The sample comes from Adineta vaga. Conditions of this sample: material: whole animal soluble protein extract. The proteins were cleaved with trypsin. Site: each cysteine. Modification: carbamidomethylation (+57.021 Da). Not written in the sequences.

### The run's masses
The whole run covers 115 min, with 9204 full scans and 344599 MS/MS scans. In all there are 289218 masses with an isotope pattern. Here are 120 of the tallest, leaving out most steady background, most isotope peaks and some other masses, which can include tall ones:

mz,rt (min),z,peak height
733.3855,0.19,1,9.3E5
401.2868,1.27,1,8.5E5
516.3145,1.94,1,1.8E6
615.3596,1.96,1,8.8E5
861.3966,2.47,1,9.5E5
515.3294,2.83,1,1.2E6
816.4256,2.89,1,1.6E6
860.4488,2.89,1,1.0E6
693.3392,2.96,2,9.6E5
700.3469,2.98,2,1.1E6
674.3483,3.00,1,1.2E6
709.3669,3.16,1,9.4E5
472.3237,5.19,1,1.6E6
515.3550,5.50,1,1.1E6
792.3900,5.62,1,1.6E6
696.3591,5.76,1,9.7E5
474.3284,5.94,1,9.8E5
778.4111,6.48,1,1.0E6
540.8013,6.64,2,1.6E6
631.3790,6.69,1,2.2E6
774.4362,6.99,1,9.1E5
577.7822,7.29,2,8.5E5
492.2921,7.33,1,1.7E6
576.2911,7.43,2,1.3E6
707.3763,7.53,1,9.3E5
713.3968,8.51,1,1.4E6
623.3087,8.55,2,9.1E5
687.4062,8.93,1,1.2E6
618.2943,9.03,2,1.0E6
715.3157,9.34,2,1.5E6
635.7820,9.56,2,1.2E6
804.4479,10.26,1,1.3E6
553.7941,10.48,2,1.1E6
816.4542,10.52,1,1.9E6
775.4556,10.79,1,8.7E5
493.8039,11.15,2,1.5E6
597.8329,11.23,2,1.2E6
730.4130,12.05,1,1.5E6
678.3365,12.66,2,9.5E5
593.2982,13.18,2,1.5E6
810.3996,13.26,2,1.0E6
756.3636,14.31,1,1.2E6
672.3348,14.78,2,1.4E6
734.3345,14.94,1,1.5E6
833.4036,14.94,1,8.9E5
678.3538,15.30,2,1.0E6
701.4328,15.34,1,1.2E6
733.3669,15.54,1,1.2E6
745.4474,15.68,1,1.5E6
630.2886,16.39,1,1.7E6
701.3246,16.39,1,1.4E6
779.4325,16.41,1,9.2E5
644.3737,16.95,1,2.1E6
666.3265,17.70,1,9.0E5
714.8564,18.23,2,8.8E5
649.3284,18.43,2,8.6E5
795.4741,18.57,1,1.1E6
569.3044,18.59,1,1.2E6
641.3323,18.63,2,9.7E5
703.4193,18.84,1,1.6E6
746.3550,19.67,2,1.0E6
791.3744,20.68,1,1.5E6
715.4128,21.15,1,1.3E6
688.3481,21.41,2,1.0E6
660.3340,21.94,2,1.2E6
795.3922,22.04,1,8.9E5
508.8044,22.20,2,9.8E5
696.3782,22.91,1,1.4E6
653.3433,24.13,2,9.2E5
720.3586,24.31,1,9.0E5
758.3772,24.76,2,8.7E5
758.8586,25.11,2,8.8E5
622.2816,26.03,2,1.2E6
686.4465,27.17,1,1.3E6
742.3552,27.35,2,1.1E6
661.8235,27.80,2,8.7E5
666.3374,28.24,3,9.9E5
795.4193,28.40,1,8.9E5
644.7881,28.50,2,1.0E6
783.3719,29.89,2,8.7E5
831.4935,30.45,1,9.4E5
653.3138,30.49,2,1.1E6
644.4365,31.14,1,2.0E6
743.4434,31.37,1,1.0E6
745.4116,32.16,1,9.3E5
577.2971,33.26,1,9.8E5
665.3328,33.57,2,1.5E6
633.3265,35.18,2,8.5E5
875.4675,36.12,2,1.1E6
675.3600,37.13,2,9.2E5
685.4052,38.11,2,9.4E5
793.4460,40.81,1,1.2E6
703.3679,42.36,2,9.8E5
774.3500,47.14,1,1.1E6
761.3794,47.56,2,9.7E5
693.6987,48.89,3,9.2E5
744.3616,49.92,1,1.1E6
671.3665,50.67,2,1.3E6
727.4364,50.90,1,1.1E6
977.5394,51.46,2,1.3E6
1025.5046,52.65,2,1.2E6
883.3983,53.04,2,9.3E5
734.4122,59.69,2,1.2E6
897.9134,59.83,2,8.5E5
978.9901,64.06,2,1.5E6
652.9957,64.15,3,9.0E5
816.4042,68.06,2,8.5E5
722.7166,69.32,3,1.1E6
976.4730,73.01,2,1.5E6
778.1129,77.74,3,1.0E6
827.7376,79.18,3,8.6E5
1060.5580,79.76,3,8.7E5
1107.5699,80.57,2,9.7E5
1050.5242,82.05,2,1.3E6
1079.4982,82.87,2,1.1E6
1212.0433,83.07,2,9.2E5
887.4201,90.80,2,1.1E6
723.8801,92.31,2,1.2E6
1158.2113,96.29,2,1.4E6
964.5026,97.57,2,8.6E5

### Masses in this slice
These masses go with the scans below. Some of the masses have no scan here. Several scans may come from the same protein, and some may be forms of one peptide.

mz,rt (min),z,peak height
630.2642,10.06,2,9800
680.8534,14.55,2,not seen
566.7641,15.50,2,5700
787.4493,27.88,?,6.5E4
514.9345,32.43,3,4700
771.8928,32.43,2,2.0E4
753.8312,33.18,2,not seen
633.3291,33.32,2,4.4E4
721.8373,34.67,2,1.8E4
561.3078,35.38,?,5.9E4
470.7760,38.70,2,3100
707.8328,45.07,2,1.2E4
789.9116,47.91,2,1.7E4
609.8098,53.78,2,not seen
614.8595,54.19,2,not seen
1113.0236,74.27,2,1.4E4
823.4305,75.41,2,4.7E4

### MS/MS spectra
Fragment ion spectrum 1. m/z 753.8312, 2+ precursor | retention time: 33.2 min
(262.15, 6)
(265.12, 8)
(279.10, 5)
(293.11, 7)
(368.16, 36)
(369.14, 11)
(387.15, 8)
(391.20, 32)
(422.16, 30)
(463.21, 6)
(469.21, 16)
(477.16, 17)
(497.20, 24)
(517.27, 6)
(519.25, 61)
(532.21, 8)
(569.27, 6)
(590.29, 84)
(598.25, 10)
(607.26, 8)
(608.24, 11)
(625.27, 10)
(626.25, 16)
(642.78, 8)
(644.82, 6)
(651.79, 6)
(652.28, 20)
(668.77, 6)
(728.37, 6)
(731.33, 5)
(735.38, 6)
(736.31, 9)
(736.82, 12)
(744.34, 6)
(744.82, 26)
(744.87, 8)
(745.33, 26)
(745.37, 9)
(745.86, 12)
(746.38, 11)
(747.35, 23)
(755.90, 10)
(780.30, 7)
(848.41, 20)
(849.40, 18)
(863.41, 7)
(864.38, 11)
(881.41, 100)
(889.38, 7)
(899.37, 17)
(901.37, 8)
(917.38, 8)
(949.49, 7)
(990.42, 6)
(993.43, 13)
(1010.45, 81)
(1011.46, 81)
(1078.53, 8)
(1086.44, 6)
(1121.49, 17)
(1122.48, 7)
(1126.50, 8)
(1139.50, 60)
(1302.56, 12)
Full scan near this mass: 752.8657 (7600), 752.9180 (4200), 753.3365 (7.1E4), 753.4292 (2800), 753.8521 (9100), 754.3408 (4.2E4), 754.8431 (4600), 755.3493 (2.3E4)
Candidate sequences:
1. GFYEEQYAQESR (99%)
From: Intraflagellar transport protein 81 homolog (XAT740_LOCUS32063, A0A815I097, Adineta ricciae)
Ions assigned:
262.15 → y2
391.20 → y3
519.25 → y4
590.29 → y5
881.41 → y7
1010.45 → y8
1139.50 → y9
1302.56 → y10
651.79 → y10++
368.16 → b3
497.20 → b4
626.25 → b5
917.38 → b7
863.41 → y7-H2O
864.38 → y7-NH3
993.43 → y8-NH3
1121.49 → y9-H2O
1122.48 → y9-NH3
642.78 → y10-H2O++
608.24 → b5-H2O
469.21 → a4
598.25 → a5
889.38 → a7
744.82 → parent-H2O++
265.12 → int. YE-CO
293.11 → int. YE
422.16 → int. YEE
745.33 → parent-H2O++ iso1
1011.46 → y8 iso1

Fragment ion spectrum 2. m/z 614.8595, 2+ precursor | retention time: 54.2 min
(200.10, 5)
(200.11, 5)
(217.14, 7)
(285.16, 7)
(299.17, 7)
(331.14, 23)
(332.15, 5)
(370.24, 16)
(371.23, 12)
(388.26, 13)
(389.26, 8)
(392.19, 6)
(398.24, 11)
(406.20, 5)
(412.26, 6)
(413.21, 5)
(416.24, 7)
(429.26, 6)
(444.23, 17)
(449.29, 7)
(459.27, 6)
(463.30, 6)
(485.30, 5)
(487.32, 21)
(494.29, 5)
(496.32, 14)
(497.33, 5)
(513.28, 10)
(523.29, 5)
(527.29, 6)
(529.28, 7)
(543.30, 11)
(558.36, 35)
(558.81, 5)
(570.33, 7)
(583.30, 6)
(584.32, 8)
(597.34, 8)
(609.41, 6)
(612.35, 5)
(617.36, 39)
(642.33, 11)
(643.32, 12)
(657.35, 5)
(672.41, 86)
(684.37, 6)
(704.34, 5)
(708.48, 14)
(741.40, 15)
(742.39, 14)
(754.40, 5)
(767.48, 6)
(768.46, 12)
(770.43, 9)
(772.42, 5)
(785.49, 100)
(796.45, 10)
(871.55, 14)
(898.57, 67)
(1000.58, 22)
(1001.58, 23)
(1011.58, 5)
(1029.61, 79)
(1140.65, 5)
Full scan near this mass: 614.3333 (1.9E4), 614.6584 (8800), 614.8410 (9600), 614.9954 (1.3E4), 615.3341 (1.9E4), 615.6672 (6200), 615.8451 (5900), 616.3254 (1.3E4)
Candidate sequences:
1. AQMLINAVQLK (99%)
From: a variant or close relative of Intraflagellar transport protein 81 homolog (XAT740_LOCUS32063, A0A815I097, Adineta ricciae)
Ions assigned:
388.26 → y3
487.32 → y4
558.36 → y5
672.41 → y6
785.49 → y7
898.57 → y8
1029.61 → y9
200.10 → b2
331.14 → b3
444.23 → b4
742.39 → b7
370.24 → y3-H2O
371.23 → y3-NH3
768.46 → y7-NH3
1140.65 → y10-NH3
416.24 → a4
285.16 → int. NAV
299.17 → int. INA
412.26 → int. LINA

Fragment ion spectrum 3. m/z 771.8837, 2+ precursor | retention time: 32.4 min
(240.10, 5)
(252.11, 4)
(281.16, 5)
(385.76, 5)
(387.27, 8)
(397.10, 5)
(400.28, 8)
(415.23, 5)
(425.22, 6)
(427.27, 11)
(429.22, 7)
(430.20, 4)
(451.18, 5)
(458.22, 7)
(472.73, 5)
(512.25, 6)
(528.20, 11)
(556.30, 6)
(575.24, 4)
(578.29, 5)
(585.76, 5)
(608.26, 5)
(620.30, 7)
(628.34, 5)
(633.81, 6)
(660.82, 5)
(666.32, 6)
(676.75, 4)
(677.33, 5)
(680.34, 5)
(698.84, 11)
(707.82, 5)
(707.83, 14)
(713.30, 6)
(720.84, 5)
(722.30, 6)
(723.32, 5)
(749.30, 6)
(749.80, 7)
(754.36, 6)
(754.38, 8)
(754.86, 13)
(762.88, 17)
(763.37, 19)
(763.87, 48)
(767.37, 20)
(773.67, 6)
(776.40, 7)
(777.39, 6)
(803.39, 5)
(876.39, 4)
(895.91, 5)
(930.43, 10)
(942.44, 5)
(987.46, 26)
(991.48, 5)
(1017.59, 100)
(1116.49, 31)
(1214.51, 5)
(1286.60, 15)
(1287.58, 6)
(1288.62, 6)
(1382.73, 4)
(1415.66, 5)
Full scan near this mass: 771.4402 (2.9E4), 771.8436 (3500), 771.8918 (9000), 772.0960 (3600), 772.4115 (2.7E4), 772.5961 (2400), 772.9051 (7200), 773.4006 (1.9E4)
Candidate sequences:
1. KQGIEGYFSTQER (99%)
From: Intraflagellar transport protein 81 homolog (XAT740_LOCUS32063, A0A815I097, Adineta ricciae)
Ions assigned:
620.30 → y5
767.37 → y6
930.43 → y7
987.46 → y8
1116.49 → y9
1286.60 → y11
707.83 → y12++
427.27 → b4
556.30 → b5
776.40 → b7
698.84 → y12-H2O++
762.88 → parent-H2O++
763.37 → parent-NH3++

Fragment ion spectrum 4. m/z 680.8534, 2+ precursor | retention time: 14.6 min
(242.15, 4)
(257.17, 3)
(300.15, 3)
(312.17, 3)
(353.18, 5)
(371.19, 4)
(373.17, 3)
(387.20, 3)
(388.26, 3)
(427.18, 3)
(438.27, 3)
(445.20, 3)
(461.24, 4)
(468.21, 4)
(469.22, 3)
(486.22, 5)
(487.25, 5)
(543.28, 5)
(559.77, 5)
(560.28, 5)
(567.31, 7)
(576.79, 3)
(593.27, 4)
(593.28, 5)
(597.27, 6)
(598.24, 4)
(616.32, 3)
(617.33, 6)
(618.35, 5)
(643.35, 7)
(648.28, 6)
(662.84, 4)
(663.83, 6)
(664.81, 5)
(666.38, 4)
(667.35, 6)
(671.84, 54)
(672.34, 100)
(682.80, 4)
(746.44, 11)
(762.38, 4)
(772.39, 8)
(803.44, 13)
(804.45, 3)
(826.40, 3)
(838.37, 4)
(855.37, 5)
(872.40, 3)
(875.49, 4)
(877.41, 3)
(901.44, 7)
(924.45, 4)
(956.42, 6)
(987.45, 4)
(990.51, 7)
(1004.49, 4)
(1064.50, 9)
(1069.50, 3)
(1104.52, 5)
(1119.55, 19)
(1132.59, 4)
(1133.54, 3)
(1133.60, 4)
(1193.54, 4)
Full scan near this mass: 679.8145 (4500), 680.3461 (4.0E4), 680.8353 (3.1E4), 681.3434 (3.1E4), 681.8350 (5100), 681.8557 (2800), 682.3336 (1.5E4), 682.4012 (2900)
Candidate sequences:
1. QLEDEKETLQK (95%)
From: Intraflagellar transport protein 81 homolog (XAT740_LOCUS32063, A0A815I097, Adineta ricciae)
Ions assigned:
618.35 → y5
746.44 → y6
875.49 → y7
990.51 → y8
1119.55 → y9
560.28 → y9++
242.15 → b2
371.19 → b3
486.22 → b4
872.40 → b7
487.25 → y8-NH3++
353.18 → b3-H2O
468.21 → b4-H2O
598.24 → b5-NH3
855.37 → b7-NH3
956.42 → b8-NH3
671.84 → parent-H2O++
672.34 → parent-NH3++
373.17 → int. DEK

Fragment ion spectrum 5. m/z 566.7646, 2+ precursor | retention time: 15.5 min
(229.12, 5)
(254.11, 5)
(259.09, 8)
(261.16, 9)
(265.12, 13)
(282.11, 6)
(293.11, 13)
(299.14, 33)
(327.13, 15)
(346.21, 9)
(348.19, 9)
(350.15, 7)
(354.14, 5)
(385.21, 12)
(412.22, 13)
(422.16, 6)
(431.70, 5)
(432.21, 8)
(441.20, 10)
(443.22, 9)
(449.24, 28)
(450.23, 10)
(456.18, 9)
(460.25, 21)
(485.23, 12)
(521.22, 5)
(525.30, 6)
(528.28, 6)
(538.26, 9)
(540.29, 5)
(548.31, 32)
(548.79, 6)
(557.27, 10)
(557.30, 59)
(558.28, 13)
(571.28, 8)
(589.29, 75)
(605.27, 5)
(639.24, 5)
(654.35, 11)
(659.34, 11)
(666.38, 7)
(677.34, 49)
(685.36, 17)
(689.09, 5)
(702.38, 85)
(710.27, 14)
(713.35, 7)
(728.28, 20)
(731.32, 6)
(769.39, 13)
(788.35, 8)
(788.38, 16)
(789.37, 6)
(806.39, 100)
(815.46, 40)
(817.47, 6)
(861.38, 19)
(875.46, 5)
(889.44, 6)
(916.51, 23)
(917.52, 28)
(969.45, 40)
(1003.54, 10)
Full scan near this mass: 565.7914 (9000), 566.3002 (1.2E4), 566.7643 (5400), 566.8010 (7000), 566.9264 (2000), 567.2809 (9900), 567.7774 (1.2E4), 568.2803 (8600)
Candidate sequences:
1. YYEEVTSNK (99%)
From: Intraflagellar transport protein 81 homolog (XAT740_LOCUS32063, A0A815I097, Adineta ricciae)
Ions assigned:
261.16 → y2
348.19 → y3
449.24 → y4
548.31 → y5
677.34 → y6
806.39 → y7
969.45 → y8
485.23 → y8++
327.13 → b2
456.18 → b3
432.21 → y4-NH3
659.34 → y6-H2O
788.38 → y7-H2O
789.37 → y7-NH3
299.14 → a2
422.16 → int. YEE
521.22 → int. YEEV

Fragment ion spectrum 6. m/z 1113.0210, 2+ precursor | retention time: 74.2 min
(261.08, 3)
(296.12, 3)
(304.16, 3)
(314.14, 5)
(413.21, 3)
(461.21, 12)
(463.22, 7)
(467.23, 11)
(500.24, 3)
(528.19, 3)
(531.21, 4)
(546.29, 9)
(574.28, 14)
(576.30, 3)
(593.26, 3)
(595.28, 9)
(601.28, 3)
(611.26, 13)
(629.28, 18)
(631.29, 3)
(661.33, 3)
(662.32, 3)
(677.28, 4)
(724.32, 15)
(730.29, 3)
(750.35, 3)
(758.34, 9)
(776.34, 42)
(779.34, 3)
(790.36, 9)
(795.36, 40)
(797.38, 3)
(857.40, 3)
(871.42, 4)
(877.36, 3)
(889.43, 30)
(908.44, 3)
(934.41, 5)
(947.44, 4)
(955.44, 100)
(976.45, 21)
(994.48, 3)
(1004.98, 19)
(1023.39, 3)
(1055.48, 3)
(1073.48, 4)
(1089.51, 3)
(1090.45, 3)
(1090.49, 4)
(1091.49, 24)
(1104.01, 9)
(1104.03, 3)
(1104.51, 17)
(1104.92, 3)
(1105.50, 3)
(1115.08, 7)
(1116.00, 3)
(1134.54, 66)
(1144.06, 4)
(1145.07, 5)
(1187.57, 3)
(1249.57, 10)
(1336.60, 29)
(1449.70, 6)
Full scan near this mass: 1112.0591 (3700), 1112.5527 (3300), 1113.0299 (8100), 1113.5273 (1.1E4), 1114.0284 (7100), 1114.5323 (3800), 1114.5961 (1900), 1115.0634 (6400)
Candidate sequences:
1. AEVPTEFLSDPEIAEQYER at M+2 (90%)
From: Intraflagellar transport protein 81 homolog (XAT740_LOCUS32063, A0A815I097, Adineta ricciae)
Ions assigned:
304.16 → y2
467.23 → y3
595.28 → y4
724.32 → y5
795.36 → y6
908.44 → y7
1134.54 → y9
1249.57 → y10
1336.60 → y11
1449.70 → y12
1089.51 → b10
790.36 → y13-NH3++

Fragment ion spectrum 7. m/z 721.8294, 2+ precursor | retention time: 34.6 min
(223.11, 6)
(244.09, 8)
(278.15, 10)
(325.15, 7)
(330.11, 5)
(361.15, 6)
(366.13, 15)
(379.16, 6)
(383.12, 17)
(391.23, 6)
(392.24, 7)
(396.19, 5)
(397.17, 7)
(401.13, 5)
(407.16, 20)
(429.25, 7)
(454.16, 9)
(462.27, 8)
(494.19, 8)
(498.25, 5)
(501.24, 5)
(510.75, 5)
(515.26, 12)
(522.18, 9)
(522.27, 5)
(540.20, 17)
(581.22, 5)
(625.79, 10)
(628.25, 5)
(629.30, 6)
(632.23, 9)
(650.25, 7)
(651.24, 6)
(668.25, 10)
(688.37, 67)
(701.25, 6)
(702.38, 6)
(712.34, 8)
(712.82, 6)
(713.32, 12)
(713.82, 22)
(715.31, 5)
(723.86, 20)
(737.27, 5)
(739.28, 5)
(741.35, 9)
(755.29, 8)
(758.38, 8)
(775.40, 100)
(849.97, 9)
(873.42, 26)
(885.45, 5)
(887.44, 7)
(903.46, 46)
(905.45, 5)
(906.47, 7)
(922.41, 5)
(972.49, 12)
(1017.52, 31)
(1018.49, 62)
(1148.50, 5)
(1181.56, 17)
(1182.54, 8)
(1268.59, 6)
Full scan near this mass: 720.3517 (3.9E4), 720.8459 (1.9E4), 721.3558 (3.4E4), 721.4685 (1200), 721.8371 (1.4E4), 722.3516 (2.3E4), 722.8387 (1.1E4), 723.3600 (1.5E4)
Candidate sequences:
1. SSSYDQSPEAIMK (99%)
From: Intraflagellar transport protein 81 homolog (XAT740_LOCUS32063, A0A815I097, Adineta ricciae)
Ions assigned:
278.15 → y2
391.23 → y3
462.27 → y4
688.37 → y6
775.40 → y7
903.46 → y8
1018.49 → y9
1181.56 → y10
1268.59 → y11
540.20 → b5
668.25 → b6
755.29 → b7
758.38 → y7-NH3
885.45 → y8-H2O
501.24 → y9-NH3++
625.79 → y11-H2O++
244.09 → b3-H2O
407.16 → b4-H2O
522.18 → b5-H2O
650.25 → b6-H2O
651.24 → b6-NH3
737.27 → b7-H2O
712.82 → parent-H2O++
713.32 → parent-NH3++
366.13 → int. SYD
494.19 → int. SYDQ

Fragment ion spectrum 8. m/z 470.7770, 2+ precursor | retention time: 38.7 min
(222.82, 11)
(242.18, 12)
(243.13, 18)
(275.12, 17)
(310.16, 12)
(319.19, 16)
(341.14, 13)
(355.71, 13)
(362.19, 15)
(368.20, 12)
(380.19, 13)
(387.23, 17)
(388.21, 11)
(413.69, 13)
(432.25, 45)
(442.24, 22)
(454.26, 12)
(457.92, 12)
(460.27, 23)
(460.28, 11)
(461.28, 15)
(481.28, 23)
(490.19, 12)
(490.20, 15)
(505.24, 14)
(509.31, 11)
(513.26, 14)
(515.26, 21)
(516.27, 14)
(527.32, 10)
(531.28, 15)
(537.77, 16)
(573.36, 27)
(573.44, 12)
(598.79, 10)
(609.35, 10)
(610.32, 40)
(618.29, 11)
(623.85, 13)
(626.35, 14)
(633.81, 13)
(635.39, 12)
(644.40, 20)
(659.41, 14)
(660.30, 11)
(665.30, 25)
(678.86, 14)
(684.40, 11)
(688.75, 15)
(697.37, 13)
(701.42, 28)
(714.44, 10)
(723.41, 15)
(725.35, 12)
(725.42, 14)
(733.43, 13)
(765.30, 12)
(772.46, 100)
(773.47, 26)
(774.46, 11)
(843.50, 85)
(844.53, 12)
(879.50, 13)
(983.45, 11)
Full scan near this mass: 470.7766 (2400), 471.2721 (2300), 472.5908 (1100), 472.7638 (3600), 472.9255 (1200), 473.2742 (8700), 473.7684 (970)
Candidate sequences:
1. PAAQIELAK (99%)
From: Intraflagellar transport protein 81 homolog (XAT740_LOCUS32063, A0A815I097, Adineta ricciae)
Ions assigned:
460.28 → y4
573.36 → y5
701.42 → y6
772.46 → y7
843.50 → y8
368.20 → b4
481.28 → b5
610.32 → b6
723.41 → b7
684.40 → y6-NH3

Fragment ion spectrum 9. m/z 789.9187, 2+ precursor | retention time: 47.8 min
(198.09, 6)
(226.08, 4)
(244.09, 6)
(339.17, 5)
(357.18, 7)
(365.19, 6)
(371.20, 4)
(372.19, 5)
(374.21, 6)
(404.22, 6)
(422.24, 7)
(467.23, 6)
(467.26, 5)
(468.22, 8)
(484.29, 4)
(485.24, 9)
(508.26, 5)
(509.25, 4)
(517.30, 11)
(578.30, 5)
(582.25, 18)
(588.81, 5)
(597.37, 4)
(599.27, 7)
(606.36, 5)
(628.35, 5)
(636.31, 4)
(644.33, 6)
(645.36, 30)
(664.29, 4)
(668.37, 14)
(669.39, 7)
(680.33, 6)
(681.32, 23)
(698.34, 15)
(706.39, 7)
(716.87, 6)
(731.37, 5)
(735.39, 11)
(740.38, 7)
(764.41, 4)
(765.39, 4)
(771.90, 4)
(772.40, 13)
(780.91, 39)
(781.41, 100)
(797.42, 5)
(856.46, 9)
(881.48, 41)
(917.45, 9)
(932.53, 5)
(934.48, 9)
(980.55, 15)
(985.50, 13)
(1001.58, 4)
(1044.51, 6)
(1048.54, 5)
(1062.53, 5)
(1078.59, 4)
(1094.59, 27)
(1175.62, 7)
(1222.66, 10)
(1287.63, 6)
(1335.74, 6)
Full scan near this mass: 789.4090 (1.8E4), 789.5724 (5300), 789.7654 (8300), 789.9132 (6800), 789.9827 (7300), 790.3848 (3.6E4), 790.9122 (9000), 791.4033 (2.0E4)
Candidate sequences:
1. QDLNNIVHQLEQK (65%)
2. QDLNNVIHQLEQK (5%)
3. something else (30%)
These differ by one swap of neighbours.
Ions assigned, taking the likeliest candidate:
404.22 → y3
517.30 → y4
645.36 → y5
881.48 → y7
1222.66 → y10
1335.74 → y11
668.37 → y11++
244.09 → b2
357.18 → b3
698.34 → b6
797.42 → b7
934.48 → b8
1062.53 → b9
1175.62 → b10
716.87 → b12++
764.41 → y6-H2O
765.39 → y6-NH3
226.08 → b2-H2O
339.17 → b3-H2O
680.33 → b6-H2O
681.32 → b6-NH3
917.45 → b8-NH3
1287.63 → b11-NH3
644.33 → b11-NH3++
780.91 → parent-H2O++
781.41 → parent-NH3++
365.19 → int. VHQ
371.20 → int. QLE
508.26 → int. HQLE

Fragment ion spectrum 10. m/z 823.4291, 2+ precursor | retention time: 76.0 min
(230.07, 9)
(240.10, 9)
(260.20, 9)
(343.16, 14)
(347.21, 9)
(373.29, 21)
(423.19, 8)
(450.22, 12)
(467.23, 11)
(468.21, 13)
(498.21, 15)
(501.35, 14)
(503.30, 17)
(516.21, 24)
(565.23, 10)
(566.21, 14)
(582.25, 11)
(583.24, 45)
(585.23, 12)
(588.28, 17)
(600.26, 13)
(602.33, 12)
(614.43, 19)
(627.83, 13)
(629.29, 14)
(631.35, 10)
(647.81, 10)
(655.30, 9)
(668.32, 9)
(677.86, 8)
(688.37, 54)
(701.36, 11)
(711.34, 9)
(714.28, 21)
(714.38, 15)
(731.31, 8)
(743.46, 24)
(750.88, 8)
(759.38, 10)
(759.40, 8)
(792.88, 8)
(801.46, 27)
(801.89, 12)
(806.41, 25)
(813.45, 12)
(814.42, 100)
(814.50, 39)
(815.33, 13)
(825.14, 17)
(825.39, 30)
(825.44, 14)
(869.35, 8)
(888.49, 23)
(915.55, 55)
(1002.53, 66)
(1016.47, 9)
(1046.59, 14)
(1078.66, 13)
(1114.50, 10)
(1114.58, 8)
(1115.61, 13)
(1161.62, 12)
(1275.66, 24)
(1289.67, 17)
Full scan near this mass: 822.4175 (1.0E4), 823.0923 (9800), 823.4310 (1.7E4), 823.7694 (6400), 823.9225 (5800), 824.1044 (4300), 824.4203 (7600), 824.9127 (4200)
Candidate sequences:
1. QEINDMTAELQLLK (65%)
2. QELNDMTAEIQLLK (35%)
These differ only by I and L, which have the same mass.
From: Intraflagellar transport protein 81 homolog (XAT740_LOCUS32063, A0A815I097, Adineta ricciae)
Ions assigned, taking the likeliest candidate:
260.20 → y2
373.29 → y3
501.35 → y4
614.43 → y5
743.46 → y6
814.50 → y7
915.55 → y8
1046.59 → y9
1161.62 → y10
1275.66 → y11
759.40 → y13++
600.26 → b5
731.31 → b6
750.88 → y13-NH3++
240.10 → b2-H2O
467.23 → b4-H2O
468.21 → b4-NH3
582.25 → b5-H2O
583.24 → b5-NH3
714.28 → b6-NH3
815.33 → b7-NH3
814.42 → parent-H2O++
343.16 → int. IND

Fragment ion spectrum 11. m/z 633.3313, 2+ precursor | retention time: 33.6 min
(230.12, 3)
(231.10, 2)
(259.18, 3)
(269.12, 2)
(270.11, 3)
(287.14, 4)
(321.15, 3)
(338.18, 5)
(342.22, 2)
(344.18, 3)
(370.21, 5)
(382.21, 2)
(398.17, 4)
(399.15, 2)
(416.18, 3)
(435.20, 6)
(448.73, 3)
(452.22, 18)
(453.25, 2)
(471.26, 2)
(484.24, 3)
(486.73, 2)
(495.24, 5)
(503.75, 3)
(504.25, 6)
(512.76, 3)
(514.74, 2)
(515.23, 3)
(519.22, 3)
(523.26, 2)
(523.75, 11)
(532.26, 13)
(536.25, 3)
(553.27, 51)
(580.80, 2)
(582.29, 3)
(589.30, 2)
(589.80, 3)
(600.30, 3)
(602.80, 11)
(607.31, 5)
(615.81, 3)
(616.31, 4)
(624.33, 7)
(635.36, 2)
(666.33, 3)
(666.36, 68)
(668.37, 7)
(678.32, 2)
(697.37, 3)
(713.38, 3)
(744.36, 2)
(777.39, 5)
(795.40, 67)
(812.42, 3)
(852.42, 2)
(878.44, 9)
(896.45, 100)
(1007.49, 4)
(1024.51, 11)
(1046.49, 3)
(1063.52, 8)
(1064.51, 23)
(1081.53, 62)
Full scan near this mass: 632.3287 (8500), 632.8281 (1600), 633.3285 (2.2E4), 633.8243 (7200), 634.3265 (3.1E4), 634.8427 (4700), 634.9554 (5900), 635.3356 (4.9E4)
Candidate sequences:
1. ALGQTEITNYR (99%)
From: a variant or close relative of Intraflagellar transport protein 81 homolog (XAT740_LOCUS32063, A0A815I097, Adineta ricciae)
Ions assigned:
338.18 → y2
452.22 → y3
553.27 → y4
666.36 → y5
795.40 → y6
896.45 → y7
448.73 → y7++
1024.51 → y8
512.76 → y8++
1081.53 → y9
370.21 → b4
471.26 → b5
600.30 → b6
713.38 → b7
321.15 → y2-NH3
435.20 → y3-NH3
536.25 → y4-NH3
777.39 → y6-H2O
878.44 → y7-H2O
1007.49 → y8-NH3
503.75 → y8-H2O++
1063.52 → y9-H2O
1064.51 → y9-NH3
532.26 → y9-H2O++
589.30 → y10-NH3++
453.25 → b5-H2O
582.29 → b6-H2O
342.22 → a4
624.33 → parent-H2O++
231.10 → int. TE
269.12 → int. GQT-H2O
287.14 → int. GQT
344.18 → int. TEI
416.18 → int. GQTE
589.80 → y10-NH3++ iso1

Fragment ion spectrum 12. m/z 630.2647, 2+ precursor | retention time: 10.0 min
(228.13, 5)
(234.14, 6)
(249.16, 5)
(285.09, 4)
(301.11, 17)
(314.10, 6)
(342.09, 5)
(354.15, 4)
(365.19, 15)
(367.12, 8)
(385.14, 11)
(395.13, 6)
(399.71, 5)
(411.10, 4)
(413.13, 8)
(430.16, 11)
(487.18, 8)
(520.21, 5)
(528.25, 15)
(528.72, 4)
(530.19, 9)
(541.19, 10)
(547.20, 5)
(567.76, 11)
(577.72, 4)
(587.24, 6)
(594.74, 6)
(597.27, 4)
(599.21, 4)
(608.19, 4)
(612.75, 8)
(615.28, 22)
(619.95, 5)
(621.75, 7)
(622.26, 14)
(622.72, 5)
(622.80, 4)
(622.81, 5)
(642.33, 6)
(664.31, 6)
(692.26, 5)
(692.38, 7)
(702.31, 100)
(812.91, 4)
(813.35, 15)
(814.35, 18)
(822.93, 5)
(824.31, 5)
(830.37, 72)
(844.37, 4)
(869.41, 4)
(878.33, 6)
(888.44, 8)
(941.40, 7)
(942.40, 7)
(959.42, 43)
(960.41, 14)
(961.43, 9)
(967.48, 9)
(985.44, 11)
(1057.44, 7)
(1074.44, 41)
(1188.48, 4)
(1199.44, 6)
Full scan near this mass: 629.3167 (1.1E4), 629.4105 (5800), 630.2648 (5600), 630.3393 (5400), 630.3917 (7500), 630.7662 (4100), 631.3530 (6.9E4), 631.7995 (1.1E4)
Candidate sequences:
1. ANDEQSSYMSK (99%)
From: Intraflagellar transport protein 81 homolog (XAT740_LOCUS32063, A0A815I097, Adineta ricciae)
Ions assigned:
234.14 → y2
365.19 → y3
528.25 → y4
615.28 → y5
702.31 → y6
830.37 → y7
959.42 → y8
1074.44 → y9
1188.48 → y10
594.74 → y10++
301.11 → b3
430.16 → b4
597.27 → y5-H2O
813.35 → y7-NH3
941.40 → y8-H2O
528.72 → y9-H2O++
413.13 → b4-NH3
541.19 → b5-NH3
621.75 → parent-NH3++
942.40 → y8-H2O iso1

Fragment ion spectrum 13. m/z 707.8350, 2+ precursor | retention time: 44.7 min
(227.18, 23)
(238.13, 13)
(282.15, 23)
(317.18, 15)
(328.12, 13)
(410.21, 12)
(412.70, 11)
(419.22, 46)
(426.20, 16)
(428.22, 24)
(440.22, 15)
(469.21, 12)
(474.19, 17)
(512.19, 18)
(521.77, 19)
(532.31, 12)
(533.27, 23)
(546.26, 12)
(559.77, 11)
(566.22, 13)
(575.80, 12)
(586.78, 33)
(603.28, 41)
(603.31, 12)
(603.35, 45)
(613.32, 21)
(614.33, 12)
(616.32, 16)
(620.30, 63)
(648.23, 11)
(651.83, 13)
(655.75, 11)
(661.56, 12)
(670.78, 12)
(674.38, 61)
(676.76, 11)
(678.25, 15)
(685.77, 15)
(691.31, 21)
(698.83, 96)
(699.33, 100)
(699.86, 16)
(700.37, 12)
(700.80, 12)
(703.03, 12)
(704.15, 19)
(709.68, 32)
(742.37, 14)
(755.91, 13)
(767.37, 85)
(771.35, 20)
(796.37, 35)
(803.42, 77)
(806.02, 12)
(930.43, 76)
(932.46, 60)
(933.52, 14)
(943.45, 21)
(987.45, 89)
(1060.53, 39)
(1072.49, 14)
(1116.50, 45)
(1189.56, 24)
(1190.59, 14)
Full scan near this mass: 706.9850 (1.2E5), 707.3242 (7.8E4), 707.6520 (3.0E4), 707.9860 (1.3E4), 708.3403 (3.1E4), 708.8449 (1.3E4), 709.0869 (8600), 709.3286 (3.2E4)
Against scan 3, the neutral mass is about 128.10 Da lighter. The peaks in common include scan 3's y5, y6, y7, y8 and y9.
Candidate sequences:
1. QGIEGYFSTQER (99%)
From: Intraflagellar transport protein 81 homolog (XAT740_LOCUS32063, A0A815I097, Adineta ricciae)
Ions assigned:
533.27 → y4
620.30 → y5
767.37 → y6
930.43 → y7
987.45 → y8
1116.50 → y9
428.22 → b4
282.15 → b3-NH3
410.21 → b4-H2O
698.83 → parent-H2O++
699.33 → parent-H2O++ iso1

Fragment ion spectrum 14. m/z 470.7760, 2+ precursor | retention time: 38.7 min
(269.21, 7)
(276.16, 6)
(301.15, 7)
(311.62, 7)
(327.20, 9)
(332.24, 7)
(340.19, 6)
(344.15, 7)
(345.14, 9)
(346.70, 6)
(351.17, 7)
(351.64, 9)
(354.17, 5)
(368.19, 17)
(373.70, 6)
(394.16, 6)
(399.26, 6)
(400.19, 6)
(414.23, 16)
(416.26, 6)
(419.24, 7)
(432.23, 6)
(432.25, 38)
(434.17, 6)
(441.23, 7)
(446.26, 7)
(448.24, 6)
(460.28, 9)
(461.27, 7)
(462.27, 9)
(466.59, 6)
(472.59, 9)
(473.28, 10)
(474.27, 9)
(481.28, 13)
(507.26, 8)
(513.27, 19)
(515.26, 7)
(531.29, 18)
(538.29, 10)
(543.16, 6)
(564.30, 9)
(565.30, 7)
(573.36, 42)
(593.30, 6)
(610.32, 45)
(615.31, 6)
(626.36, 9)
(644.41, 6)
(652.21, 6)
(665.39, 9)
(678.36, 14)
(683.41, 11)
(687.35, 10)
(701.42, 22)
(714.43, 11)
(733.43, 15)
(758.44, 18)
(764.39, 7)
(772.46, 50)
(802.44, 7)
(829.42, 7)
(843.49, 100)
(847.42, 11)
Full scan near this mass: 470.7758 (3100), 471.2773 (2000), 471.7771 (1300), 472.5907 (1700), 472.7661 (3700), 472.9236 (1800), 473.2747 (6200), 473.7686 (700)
Same precursor as scan 8 and at about the same time. Shared peaks include scan 8's b4, b5, b6, y4, y5, y6, y7 and y8.
Candidate sequences:
1. PAAQIELAK (99%)
From: Intraflagellar transport protein 81 homolog (XAT740_LOCUS32063, A0A815I097, Adineta ricciae)
Ions assigned:
460.28 → y4
573.36 → y5
701.42 → y6
772.46 → y7
843.49 → y8
368.19 → b4
481.28 → b5
610.32 → b6
683.41 → y6-H2O
351.17 → b4-NH3
593.30 → b6-NH3
462.27 → parent-NH3++

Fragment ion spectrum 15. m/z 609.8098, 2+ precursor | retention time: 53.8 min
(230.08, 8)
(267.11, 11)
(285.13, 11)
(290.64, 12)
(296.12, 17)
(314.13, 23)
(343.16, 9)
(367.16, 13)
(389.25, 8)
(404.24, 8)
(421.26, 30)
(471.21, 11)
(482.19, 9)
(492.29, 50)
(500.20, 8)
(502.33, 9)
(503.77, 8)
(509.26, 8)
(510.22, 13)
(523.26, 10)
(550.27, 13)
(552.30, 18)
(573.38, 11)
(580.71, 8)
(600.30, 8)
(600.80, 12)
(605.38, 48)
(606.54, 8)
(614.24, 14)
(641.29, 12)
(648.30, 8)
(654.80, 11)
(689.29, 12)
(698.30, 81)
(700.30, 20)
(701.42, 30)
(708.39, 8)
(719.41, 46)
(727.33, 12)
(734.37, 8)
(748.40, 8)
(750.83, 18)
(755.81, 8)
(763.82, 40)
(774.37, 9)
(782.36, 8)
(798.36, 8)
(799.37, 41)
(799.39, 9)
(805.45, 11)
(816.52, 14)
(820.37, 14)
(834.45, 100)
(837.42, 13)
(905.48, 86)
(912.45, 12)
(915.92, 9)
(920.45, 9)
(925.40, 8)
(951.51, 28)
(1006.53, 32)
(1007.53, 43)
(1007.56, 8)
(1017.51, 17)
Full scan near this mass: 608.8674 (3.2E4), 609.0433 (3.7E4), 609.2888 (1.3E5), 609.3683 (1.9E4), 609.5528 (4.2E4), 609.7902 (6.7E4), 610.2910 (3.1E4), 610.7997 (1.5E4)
Candidate sequences:
1. DPTADNLAVFR (99%)
From: Intraflagellar transport protein 81 homolog (XAT740_LOCUS32063, A0A815I097, Adineta ricciae)
Ions assigned:
421.26 → y3
492.29 → y4
605.38 → y5
719.41 → y6
834.45 → y7
905.48 → y8
1006.53 → y9
503.77 → y9++
552.30 → y10++
314.13 → b3
500.20 → b5
614.24 → b6
727.33 → b7
798.36 → b8
296.12 → b3-H2O
367.16 → b4-H2O
482.19 → b5-H2O
600.80 → parent-H2O++
230.08 → int. DN

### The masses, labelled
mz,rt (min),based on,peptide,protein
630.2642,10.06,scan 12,ANDEQSSYMSK,Intraflagellar transport protein 81 homolog (A0A815I097)
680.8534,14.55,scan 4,QLEDEKETLQK,Intraflagellar transport protein 81 homolog (A0A815I097)
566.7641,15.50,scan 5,YYEEVTSNK,Intraflagellar transport protein 81 homolog (A0A815I097)
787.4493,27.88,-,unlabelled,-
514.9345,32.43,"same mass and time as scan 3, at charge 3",KQGIEGYFSTQER,Intraflagellar transport protein 81 homolog (A0A815I097)
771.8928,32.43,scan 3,KQGIEGYFSTQER,Intraflagellar transport protein 81 homolog (A0A815I097)
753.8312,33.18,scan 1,GFYEEQYAQESR,Intraflagellar transport protein 81 homolog (A0A815I097)
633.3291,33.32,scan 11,ALGQTEITNYR,a variant or close relative of Intraflagellar transport protein 81 homolog (A0A815I097)
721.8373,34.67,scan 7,SSSYDQSPEAIMK,Intraflagellar transport protein 81 homolog (A0A815I097)
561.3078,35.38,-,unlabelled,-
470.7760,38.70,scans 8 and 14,PAAQIELAK,Intraflagellar transport protein 81 homolog (A0A815I097)
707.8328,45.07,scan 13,QGIEGYFSTQER,Intraflagellar transport protein 81 homolog (A0A815I097)
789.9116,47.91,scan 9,QDLNNIVHQLEQK (uncertain),-
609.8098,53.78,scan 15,DPTADNLAVFR,Intraflagellar transport protein 81 homolog (A0A815I097)
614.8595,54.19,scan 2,AQMLINAVQLK,a variant or close relative of Intraflagellar transport protein 81 homolog (A0A815I097)
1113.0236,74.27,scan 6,AEVPTEFLSDPEIAEQYER at M+2,Intraflagellar transport protein 81 homolog (A0A815I097)
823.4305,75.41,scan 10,QEINDMTAELQLLK (I or L uncertain),Intraflagellar transport protein 81 homolog (A0A815I097)

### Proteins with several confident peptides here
- Scans 1, 2, 3, 4, 5, 6, 7, 8, 10, 11, 12, 13, 14 and 15: 13 peptides of Intraflagellar transport protein 81 homolog (XAT740_LOCUS32063, A0A815I097, Adineta ricciae) or of its close relatives.